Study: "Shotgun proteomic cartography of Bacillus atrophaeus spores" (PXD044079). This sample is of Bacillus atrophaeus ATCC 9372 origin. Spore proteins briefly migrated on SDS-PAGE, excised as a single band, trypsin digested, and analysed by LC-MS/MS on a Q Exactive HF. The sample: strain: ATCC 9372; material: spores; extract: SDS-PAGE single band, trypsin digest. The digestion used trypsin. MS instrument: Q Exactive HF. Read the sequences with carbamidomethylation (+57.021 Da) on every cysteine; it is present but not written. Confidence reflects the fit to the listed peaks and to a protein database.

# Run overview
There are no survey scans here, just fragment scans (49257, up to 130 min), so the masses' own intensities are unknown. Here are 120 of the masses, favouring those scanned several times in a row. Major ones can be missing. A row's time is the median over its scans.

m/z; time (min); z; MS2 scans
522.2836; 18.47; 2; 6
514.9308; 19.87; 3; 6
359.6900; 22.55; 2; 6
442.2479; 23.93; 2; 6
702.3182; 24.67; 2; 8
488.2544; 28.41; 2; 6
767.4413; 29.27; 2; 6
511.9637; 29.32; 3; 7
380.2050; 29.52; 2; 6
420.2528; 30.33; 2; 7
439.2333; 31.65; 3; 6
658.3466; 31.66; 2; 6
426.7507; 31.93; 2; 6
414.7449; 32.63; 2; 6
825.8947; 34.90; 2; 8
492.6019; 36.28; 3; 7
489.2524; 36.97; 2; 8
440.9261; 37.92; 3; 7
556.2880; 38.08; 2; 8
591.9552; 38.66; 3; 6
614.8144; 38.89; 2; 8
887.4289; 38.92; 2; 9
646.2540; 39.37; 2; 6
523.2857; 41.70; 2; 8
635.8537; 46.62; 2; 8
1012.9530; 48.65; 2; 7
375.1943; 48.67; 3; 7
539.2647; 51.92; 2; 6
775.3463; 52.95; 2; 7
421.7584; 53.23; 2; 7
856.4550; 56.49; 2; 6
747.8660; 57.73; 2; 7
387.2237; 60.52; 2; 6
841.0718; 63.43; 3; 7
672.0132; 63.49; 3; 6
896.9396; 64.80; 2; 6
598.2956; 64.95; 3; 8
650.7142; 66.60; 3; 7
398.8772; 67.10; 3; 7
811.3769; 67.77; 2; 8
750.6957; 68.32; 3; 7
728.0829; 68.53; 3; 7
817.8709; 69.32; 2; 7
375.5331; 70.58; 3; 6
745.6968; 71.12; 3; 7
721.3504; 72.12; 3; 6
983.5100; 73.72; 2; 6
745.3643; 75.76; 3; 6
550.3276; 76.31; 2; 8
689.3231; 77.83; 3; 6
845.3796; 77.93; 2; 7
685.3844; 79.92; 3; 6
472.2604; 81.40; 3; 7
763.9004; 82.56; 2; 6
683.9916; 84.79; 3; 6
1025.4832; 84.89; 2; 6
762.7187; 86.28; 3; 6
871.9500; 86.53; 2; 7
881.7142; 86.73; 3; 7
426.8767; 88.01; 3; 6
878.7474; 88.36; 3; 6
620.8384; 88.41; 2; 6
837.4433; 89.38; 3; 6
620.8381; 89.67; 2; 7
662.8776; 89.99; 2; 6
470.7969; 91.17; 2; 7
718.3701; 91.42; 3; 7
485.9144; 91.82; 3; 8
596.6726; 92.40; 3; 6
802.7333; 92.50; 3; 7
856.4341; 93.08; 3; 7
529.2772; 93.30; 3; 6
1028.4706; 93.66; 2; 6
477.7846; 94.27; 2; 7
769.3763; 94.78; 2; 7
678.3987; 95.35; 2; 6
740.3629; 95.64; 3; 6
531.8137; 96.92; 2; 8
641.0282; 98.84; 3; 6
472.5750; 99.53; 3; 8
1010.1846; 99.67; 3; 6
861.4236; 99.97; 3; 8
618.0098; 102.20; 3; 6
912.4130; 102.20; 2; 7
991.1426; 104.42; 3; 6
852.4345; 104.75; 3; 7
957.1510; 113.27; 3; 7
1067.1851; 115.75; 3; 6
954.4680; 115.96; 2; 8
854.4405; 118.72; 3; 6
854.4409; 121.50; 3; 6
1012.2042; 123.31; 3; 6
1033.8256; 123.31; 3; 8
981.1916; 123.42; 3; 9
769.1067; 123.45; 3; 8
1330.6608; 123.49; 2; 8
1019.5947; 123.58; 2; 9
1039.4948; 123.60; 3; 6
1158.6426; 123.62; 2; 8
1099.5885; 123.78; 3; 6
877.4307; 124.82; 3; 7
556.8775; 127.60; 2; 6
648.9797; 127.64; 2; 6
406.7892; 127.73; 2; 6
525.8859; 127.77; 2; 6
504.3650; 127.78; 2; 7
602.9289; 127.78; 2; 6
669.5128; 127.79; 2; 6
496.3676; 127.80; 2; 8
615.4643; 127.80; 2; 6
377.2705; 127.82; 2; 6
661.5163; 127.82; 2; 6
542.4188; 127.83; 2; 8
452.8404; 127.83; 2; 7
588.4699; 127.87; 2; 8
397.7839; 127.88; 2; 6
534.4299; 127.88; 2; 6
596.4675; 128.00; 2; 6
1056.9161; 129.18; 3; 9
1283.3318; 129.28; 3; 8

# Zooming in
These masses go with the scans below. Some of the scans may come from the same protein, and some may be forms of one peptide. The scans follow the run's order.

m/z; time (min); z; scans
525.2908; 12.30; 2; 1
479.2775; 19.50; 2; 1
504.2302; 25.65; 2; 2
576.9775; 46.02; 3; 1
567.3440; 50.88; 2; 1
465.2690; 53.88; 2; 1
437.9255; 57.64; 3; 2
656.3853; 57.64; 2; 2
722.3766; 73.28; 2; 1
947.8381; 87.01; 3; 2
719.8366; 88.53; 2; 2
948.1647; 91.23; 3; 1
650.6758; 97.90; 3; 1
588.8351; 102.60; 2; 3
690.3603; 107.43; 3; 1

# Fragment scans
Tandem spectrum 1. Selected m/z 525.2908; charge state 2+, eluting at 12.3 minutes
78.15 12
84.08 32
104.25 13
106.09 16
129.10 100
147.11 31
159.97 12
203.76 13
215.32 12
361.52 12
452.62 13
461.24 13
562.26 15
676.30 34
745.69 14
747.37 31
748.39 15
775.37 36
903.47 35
Potential peptides:
* RFEENVKK, probability 0.98
From: Cytidylate kinase (cmk, A0ABM5LY80)
Marked peaks: 129.10 -> y1-H2O; 775.37 -> b6; 903.47 -> b7; 676.30 -> b5; 84.08 -> Imm-K-NH3; 747.37 -> a6; 147.11 -> y1; 562.26 -> b4

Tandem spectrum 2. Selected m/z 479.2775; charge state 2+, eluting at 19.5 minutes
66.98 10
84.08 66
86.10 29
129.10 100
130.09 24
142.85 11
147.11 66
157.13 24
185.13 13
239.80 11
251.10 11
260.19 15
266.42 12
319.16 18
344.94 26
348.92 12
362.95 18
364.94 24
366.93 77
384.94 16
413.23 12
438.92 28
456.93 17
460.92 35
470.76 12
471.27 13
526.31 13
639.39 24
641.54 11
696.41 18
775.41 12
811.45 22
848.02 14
Potential peptides:
* RQQLLGDK, probability 0.99
From: Cytidylate kinase (cmk, A0ABM5LY80)
Marked peaks: 129.10 -> y1-H2O; 84.08 -> Imm-K-NH3; 147.11 -> y1; 86.10 -> Imm-L/I; 639.39 -> b5; 130.09 -> y1-NH3; 811.45 -> b7; 696.41 -> b6; 319.16 -> y3; 471.27 -> precursor-NH3^2 iso1; 526.31 -> b4; 470.76 -> precursor-NH3^2; 413.23 -> b3

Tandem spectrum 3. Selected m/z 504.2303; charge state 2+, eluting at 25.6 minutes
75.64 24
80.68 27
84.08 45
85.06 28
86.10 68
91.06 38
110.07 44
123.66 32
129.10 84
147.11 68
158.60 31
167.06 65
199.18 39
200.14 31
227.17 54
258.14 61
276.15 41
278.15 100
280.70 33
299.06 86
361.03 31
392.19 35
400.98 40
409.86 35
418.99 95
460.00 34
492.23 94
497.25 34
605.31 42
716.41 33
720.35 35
Potential peptides:
* ESADLTDEK, probability 0.99
From: Cytidylate kinase (cmk, A0ABM5LY80)
Marked peaks: 492.23 -> y4; 129.10 -> y1-H2O; 86.10 -> Imm-L/I; 147.11 -> y1; 258.14 -> y2-H2O; 84.08 -> Imm-K-NH3; 605.31 -> y5; 276.15 -> y2; 720.35 -> y6

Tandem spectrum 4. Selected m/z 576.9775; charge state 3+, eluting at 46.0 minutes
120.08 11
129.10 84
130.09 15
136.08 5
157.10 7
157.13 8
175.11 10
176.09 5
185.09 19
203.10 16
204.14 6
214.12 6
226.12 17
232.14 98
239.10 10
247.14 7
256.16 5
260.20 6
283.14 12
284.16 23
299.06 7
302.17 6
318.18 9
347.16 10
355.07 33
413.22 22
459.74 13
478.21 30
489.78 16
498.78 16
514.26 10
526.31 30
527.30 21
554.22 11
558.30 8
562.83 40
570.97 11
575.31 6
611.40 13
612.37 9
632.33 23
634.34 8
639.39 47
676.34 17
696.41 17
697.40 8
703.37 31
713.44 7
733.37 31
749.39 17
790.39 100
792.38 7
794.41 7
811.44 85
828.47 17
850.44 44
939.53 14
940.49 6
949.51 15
Compared with scan 2, this peptide measures about 771.37 Da heavier. Shared peaks include that scan's b3, b4, b5, b6 and b7.
Potential peptides:
* RQQLLGDKGGVVMDGR, probability 0.99
From: Cytidylate kinase (cmk, A0ABM5LY80)
Marked peaks: 790.39 -> y8; 232.14 -> y2; 811.44 -> b7; 129.10 -> internal GV-CO; 639.39 -> b5; 733.37 -> y7; 478.21 -> y4; 526.31 -> b4; 413.22 -> b3; 527.30 -> b10^2; 749.39 -> b14^2; 676.34 -> y6; 696.41 -> b6; 489.78 -> b9-H2O^2; 498.78 -> b9^2; 939.53 -> b8; 611.40 -> a5; 459.74 -> y9^2; 570.97 -> precursor-H2O^3; 347.16 -> y3; 157.10 -> internal GV; 794.41 -> b7-NH3; 214.12 -> internal GGV; 256.16 -> internal GVV
Another precursor seems to contribute: TTVFAGQSGVGK, charge 2, m/z 576.31; its peaks: 203.10 -> b2; 204.14 -> y2; 302.17 -> b3; 575.31 -> y6; 632.33 -> y7; 703.37 -> y8; 792.38 -> b8; 850.44 -> y9; 949.51 -> y10

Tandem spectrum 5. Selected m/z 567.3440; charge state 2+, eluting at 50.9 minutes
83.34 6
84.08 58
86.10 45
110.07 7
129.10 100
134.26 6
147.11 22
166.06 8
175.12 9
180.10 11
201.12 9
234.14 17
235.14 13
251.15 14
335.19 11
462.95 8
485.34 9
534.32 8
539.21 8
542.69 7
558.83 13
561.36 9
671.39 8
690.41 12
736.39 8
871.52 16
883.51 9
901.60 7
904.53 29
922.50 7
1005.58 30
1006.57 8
Potential peptides:
* KTTIELITSK, probability 0.99
From: Cytidylate kinase (cmk, A0ABM5LY80)
Marked peaks: 129.10 -> y1-H2O; 84.08 -> Imm-K-NH3; 86.10 -> Imm-L/I; 1005.58 -> y9; 904.53 -> y8; 147.11 -> y1; 234.14 -> y2; 558.83 -> precursor-NH3^2; 690.41 -> y6; 335.19 -> y3; 561.36 -> y5; 883.51 -> b8-NH3

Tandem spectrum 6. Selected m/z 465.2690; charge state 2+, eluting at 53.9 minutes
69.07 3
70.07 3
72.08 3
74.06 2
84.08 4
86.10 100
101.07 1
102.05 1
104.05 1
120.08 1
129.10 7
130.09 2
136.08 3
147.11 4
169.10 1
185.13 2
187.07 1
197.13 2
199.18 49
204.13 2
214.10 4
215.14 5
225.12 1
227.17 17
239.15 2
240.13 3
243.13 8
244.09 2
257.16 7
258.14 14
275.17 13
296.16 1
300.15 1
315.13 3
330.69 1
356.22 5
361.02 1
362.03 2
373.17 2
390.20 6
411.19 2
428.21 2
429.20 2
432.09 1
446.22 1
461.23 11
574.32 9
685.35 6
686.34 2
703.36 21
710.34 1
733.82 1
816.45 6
Potential peptides:
* ILEIADQK, probability 0.99
From: Cytidylate kinase (cmk, A0ABM5LY80)
Marked peaks: 86.10 -> Imm-L/I; 199.18 -> a2; 703.36 -> y6; 227.17 -> b2; 258.14 -> y2-NH3; 275.17 -> y2; 461.23 -> y4; 574.32 -> y5; 243.13 -> internal LE; 257.16 -> y2-H2O; 129.10 -> y1-H2O; 390.20 -> y3; 816.45 -> y7; 685.35 -> y6-H2O; 356.22 -> b3; 215.14 -> internal LE-CO; 84.08 -> Imm-K-NH3; 147.11 -> y1; 315.13 -> internal ADQ; 130.09 -> y1-NH3; 429.20 -> internal EIAD; 428.21 -> internal IADQ; 185.13 -> internal IA; 244.09 -> internal DQ; 373.17 -> y3-NH3; 225.12 -> internal LE-H2O; 102.05 -> Imm-E; 101.07 -> Imm-Q; 300.15 -> internal IAD; 187.07 -> internal AD

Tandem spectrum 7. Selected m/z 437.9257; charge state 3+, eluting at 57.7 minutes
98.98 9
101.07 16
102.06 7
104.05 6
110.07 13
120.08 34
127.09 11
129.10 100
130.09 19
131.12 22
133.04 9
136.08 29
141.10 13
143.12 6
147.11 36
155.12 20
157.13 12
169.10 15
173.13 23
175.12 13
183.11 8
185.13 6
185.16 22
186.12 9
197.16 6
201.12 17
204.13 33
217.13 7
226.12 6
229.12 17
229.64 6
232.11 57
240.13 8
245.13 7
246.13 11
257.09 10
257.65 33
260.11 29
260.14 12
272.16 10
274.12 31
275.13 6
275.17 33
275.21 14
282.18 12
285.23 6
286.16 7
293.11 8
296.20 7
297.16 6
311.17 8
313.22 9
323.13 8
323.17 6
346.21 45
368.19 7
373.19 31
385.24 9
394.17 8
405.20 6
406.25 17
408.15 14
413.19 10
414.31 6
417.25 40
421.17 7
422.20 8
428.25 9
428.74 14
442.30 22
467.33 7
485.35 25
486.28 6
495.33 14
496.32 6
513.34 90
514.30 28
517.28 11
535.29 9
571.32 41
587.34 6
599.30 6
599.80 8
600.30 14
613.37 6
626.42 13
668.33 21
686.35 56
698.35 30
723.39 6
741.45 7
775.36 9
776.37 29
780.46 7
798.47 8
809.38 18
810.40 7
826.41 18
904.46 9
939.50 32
Potential peptides:
* KLSIAIDGPAAAGK, probability 0.99
From: Cytidylate kinase (cmk, A0ABM5LY80)
Marked peaks: 129.10 -> y1-H2O; 513.34 -> b5; 686.35 -> y8; 346.21 -> y4; 571.32 -> y7; 417.25 -> y5; 147.11 -> y1; 204.13 -> y2; 275.17 -> y3; 257.65 -> y6^2; 514.30 -> y6; 485.35 -> a5; 442.30 -> b4; 668.33 -> y8-H2O; 130.09 -> y1-NH3; 495.33 -> b5-H2O; 626.42 -> b6; 272.16 -> internal SIA; 186.12 -> y2-H2O; 385.24 -> internal LSIA; 240.13 -> internal PAA; 311.17 -> internal PAAA; 798.47 -> b8; 368.19 -> internal PAAAG; 286.16 -> y7^2; 780.46 -> b8-H2O; 741.45 -> b7; 297.16 -> internal GPAA; 226.12 -> internal GPA; 496.32 -> b5-NH3; 414.31 -> a4

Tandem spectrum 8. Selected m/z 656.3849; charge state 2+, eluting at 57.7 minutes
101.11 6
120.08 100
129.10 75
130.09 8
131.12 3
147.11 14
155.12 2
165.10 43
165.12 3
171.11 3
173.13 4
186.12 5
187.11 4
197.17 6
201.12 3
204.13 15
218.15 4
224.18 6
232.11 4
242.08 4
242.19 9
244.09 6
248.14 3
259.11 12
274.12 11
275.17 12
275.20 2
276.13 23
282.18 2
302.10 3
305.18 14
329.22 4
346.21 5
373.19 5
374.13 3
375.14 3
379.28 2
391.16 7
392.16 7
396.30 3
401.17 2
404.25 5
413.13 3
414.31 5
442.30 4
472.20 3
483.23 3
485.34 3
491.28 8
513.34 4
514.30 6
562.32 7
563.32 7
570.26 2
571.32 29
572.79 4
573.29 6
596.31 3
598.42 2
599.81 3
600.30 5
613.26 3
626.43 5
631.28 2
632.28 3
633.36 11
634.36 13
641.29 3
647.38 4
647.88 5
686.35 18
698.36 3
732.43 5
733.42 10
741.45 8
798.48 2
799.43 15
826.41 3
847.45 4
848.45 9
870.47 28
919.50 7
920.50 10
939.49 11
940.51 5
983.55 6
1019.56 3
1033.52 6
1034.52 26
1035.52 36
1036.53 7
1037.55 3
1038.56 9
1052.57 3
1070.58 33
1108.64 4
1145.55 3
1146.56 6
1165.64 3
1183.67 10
The same neutral mass as scan 7, in a different charge state and at about the same time. Shared peaks include scan 7's b8, y1, y2, y3, y4, y6, y7 and y8.
Potential peptides:
* KLSIAIDGPAAAGK, probability 0.99
From: Cytidylate kinase (cmk, A0ABM5LY80)
Marked peaks: 129.10 -> y1-H2O; 1070.58 -> y12; 571.32 -> y7; 870.47 -> y10; 686.35 -> y8; 799.43 -> y9; 204.13 -> y2; 147.11 -> y1; 275.17 -> y3; 1183.67 -> y13; 242.19 -> b2; 741.45 -> b7; 130.09 -> y1-NH3; 224.18 -> b2-H2O; 983.55 -> y11; 514.30 -> y6; 101.11 -> a1; 626.43 -> b6; 647.88 -> precursor-NH3^2; 414.31 -> a4; 346.21 -> y4; 186.12 -> y2-H2O; 329.22 -> b3; 513.34 -> b5; 442.30 -> b4; 187.11 -> y2-NH3; 1108.64 -> b12; 647.38 -> precursor-H2O^2; 485.34 -> a5; 1052.57 -> y12-H2O; 598.42 -> a6; 798.48 -> b8
Another precursor seems to contribute: FQDADVAASVSAK, charge 2, m/z 654.83; its peaks: 218.15 -> y2; 276.13 -> b2; 305.18 -> y3; 391.16 -> b3; 404.25 -> y4; 491.28 -> y5; 562.32 -> y6; 633.36 -> y7; 847.45 -> y9; 1033.52 -> y11

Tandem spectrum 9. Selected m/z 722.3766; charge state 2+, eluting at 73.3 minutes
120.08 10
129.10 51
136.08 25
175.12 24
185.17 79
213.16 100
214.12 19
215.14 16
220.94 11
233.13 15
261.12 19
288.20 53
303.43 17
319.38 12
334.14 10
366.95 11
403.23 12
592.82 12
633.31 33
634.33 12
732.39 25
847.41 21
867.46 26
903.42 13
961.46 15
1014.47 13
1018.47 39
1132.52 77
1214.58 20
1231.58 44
Potential peptides:
* VLVNGNDVTEDIR, probability 0.99
From: Cytidylate kinase (cmk, A0ABM5LY80)
Marked peaks: 213.16 -> b2; 185.17 -> a2; 1132.52 -> y10; 288.20 -> y2; 1231.58 -> y11; 1018.47 -> y9; 633.31 -> y5; 732.39 -> y6; 175.12 -> y1; 847.41 -> y7; 1214.58 -> y11-NH3; 214.12 -> internal VN; 961.46 -> y8; 403.23 -> y3

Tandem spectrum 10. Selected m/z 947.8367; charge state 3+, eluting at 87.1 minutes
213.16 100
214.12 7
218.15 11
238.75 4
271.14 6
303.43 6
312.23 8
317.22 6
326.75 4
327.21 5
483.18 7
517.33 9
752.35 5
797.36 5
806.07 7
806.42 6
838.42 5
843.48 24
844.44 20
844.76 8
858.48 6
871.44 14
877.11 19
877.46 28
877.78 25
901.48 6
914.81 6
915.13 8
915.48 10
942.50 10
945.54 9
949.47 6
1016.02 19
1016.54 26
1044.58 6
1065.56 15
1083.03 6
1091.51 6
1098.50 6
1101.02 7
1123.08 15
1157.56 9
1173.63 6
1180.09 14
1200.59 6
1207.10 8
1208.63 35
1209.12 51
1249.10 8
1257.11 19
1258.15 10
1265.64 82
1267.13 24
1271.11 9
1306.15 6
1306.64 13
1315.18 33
Potential peptides:
* VLVNGNDVTEDIRKDEVSNQVSIVAK, probability 0.99
From: Cytidylate kinase (cmk, A0ABM5LY80)
Marked peaks: 213.16 -> b2; 1265.64 -> y23^2; 1208.63 -> y22^2; 1315.18 -> y24^2; 843.48 -> y15^2; 1257.11 -> y23-NH3^2; 1016.02 -> y18^2; 1065.56 -> y19^2; 1123.08 -> y20^2; 1180.09 -> y21^2; 1306.64 -> y24-NH3^2; 218.15 -> y2; 517.33 -> y5; 945.54 -> y9; 312.23 -> b3; 214.12 -> internal VN; 1044.58 -> y10; 1173.63 -> y11; 317.22 -> y3; 1306.15 -> y24-H2O^2; 914.81 -> y25^3; 271.14 -> internal VNG

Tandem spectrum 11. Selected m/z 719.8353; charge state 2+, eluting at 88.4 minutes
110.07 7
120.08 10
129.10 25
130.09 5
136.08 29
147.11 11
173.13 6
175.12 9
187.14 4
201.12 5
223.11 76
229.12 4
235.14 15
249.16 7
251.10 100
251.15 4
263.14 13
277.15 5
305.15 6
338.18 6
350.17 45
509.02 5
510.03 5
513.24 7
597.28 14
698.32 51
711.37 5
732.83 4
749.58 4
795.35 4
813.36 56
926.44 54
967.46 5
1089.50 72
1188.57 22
Potential peptides:
* SYVYIDTGAMYR, probability 0.99
From: Cytidylate kinase (cmk, A0ABM5LY80)
Marked peaks: 251.10 -> b2; 223.11 -> a2; 1089.50 -> y9; 813.36 -> y7; 926.44 -> y8; 698.32 -> y6; 350.17 -> b3; 136.08 -> Imm-Y; 1188.57 -> y10; 235.14 -> internal YV-CO; 597.28 -> y5; 263.14 -> internal YV; 175.12 -> y1; 513.24 -> b4; 249.16 -> internal YI-CO; 338.18 -> y2; 277.15 -> internal YI; 201.12 -> internal ID-CO; 229.12 -> internal ID; 795.35 -> y7-H2O

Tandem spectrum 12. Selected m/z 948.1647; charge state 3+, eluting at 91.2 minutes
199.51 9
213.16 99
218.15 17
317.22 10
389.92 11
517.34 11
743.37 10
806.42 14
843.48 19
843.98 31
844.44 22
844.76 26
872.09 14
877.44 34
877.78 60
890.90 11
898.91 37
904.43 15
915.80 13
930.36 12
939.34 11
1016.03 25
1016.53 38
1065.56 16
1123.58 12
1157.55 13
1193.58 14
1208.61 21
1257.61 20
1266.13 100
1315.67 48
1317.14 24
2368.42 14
Against scan 10, the neutral mass is about 0.98 Da heavier. Shared peaks include scan 10's b2, y2, y3, y5, y15^2, y18^2, y19^2 and y22^2. Moved by the same mass, divided by the ion's charge: scan 10's y23^2 to 1266.13, y24^2 to 1315.67.
Potential peptides:
* VLVN[Deamidated]GNDVTEDIRKDEVSNQVSIVAK, probability 0.85
From: Cytidylate kinase (cmk, A0ABM5LY80)
Marked peaks: 1266.13 -> y23^2; 213.16 -> b2; 877.78 -> y24^3 iso1; 1315.67 -> y24^2; 1016.53 -> y18^2 iso1; 877.44 -> y24^3; 843.98 -> y15^2 iso1; 1016.03 -> y18^2; 1208.61 -> y22^2; 1257.61 -> y23-NH3^2; 843.48 -> y15^2; 218.15 -> y2; 1065.56 -> y19^2; 1157.55 -> b11; 517.34 -> y5; 317.22 -> y3

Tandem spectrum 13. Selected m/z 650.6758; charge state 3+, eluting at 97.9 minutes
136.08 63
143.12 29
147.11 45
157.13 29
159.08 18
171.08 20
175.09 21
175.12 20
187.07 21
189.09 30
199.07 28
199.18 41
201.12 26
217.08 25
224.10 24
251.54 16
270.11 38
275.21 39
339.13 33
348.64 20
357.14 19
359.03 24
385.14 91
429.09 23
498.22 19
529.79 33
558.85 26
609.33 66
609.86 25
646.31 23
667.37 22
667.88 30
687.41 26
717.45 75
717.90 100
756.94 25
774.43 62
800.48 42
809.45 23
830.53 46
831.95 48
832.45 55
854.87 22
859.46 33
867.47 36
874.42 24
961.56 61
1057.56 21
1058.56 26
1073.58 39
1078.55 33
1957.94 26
Potential peptides:
* ESADLTDEKMLSELLKK, probability 0.99
From: Cytidylate kinase (cmk, A0ABM5LY80)
Marked peaks: 717.90 -> y12^2; 385.14 -> b4-H2O; 717.45 -> y6; 774.43 -> y13^2; 961.56 -> y8; 832.45 -> y14^2 iso1; 831.95 -> y14^2; 830.53 -> y7; 147.11 -> y1; 275.21 -> y2; 270.11 -> b3-H2O; 867.47 -> y15^2; 189.09 -> a2; 667.88 -> y11^2 iso1; 199.07 -> b2-H2O; 201.12 -> internal LS; 609.86 -> y10^2; 217.08 -> b2; 667.37 -> y11^2; 187.07 -> internal AD; 498.22 -> b5-H2O; 159.08 -> internal SA

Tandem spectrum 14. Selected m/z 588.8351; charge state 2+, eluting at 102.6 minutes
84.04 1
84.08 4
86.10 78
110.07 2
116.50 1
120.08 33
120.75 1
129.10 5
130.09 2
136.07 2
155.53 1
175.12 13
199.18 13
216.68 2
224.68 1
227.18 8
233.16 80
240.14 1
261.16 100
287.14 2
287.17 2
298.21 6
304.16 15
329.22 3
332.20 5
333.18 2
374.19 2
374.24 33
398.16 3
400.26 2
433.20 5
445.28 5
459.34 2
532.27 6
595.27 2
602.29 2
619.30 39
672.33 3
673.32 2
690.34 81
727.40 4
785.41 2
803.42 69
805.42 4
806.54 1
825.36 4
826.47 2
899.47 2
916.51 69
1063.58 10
Potential peptides:
* IFLLASVEER, probability 0.99
From: Cytidylate kinase (cmk, A0ABM5LY80)
Marked peaks: 261.16 -> b2; 690.34 -> y6; 233.16 -> a2; 86.10 -> Imm-L/I; 916.51 -> y8; 803.42 -> y7; 619.30 -> y5; 120.08 -> Imm-F; 374.24 -> b3; 304.16 -> y2; 175.12 -> y1; 199.18 -> internal LL-CO; 1063.58 -> y9; 227.18 -> internal LL; 532.27 -> y4; 298.21 -> internal LLA; 433.20 -> y3; 445.28 -> internal FLLA; 672.33 -> y6-H2O; 785.41 -> y7-H2O; 673.32 -> y6-NH3; 287.14 -> y2-NH3; 84.04 -> Imm-E-H2O

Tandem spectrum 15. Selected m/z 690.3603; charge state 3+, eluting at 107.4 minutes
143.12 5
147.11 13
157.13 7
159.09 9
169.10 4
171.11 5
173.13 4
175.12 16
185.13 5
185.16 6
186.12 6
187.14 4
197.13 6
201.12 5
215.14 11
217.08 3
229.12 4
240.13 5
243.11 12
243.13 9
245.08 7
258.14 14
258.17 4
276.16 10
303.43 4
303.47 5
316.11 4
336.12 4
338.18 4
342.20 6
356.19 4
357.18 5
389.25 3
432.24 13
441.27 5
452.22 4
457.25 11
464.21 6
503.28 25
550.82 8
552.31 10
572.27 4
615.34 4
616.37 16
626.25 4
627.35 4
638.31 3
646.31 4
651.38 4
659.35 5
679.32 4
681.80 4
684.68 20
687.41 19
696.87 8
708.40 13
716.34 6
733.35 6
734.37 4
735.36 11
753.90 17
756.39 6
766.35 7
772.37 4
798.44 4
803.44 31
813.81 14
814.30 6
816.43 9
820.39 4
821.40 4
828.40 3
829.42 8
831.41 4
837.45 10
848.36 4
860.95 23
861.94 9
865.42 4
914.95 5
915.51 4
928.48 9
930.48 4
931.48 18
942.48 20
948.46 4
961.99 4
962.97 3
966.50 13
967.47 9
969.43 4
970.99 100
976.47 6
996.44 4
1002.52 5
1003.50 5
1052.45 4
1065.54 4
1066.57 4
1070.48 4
Potential peptides:
* KGYDVNYETLIEEIARR, probability 0.99
From: Cytidylate kinase (cmk, A0ABM5LY80)
Marked peaks: 970.99 -> y16^2; 803.44 -> y13^2; 860.95 -> y14^2; 942.48 -> y15^2; 684.68 -> precursor-NH3^3; 753.90 -> y12^2; 175.12 -> y1; 696.87 -> y11^2; 550.82 -> y9^2; 756.39 -> y6-NH3; 464.21 -> b4; 186.12 -> b2; 961.99 -> y16-H2O^2; 258.17 -> y4^2; 627.35 -> y5-NH3; 615.34 -> y10^2; 169.10 -> b2-NH3; 969.43 -> b8; 1070.48 -> b9; 336.12 -> internal GYD

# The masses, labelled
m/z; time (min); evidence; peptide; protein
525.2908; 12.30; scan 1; RFEENVKK; cmk
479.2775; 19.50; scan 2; RQQLLGDK; cmk
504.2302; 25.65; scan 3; ESADLTDEK; cmk
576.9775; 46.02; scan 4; RQQLLGDKGGVVMDGR; cmk
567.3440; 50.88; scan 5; KTTIELITSK; cmk
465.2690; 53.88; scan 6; ILEIADQK; cmk
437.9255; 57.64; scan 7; KLSIAIDGPAAAGK; cmk
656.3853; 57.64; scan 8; KLSIAIDGPAAAGK; cmk
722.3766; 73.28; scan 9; VLVNGNDVTEDIR; cmk
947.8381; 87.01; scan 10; VLVNGNDVTEDIRKDEVSNQVSIVAK; cmk
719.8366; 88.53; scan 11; SYVYIDTGAMYR; cmk
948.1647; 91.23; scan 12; VLVN[Deamidated]GNDVTEDIRKDEVSNQVSIVAK; cmk
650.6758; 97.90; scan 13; ESADLTDEKMLSELLKK; cmk
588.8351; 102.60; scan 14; IFLLASVEER; cmk
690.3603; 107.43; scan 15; KGYDVNYETLIEEIARR; cmk

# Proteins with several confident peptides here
- Scans 1, 2, 3, 4, 5, 6, 7, 8, 9, 10, 11, 12, 13, 14 and 15: 13 peptides of Cytidylate kinase (cmk, A0ABM5LY80). These scans cover residues 4-17, 29-40, 49-74, 79-104, 115-130, 144-153, 157-180 and 215-222 of its 228 residues.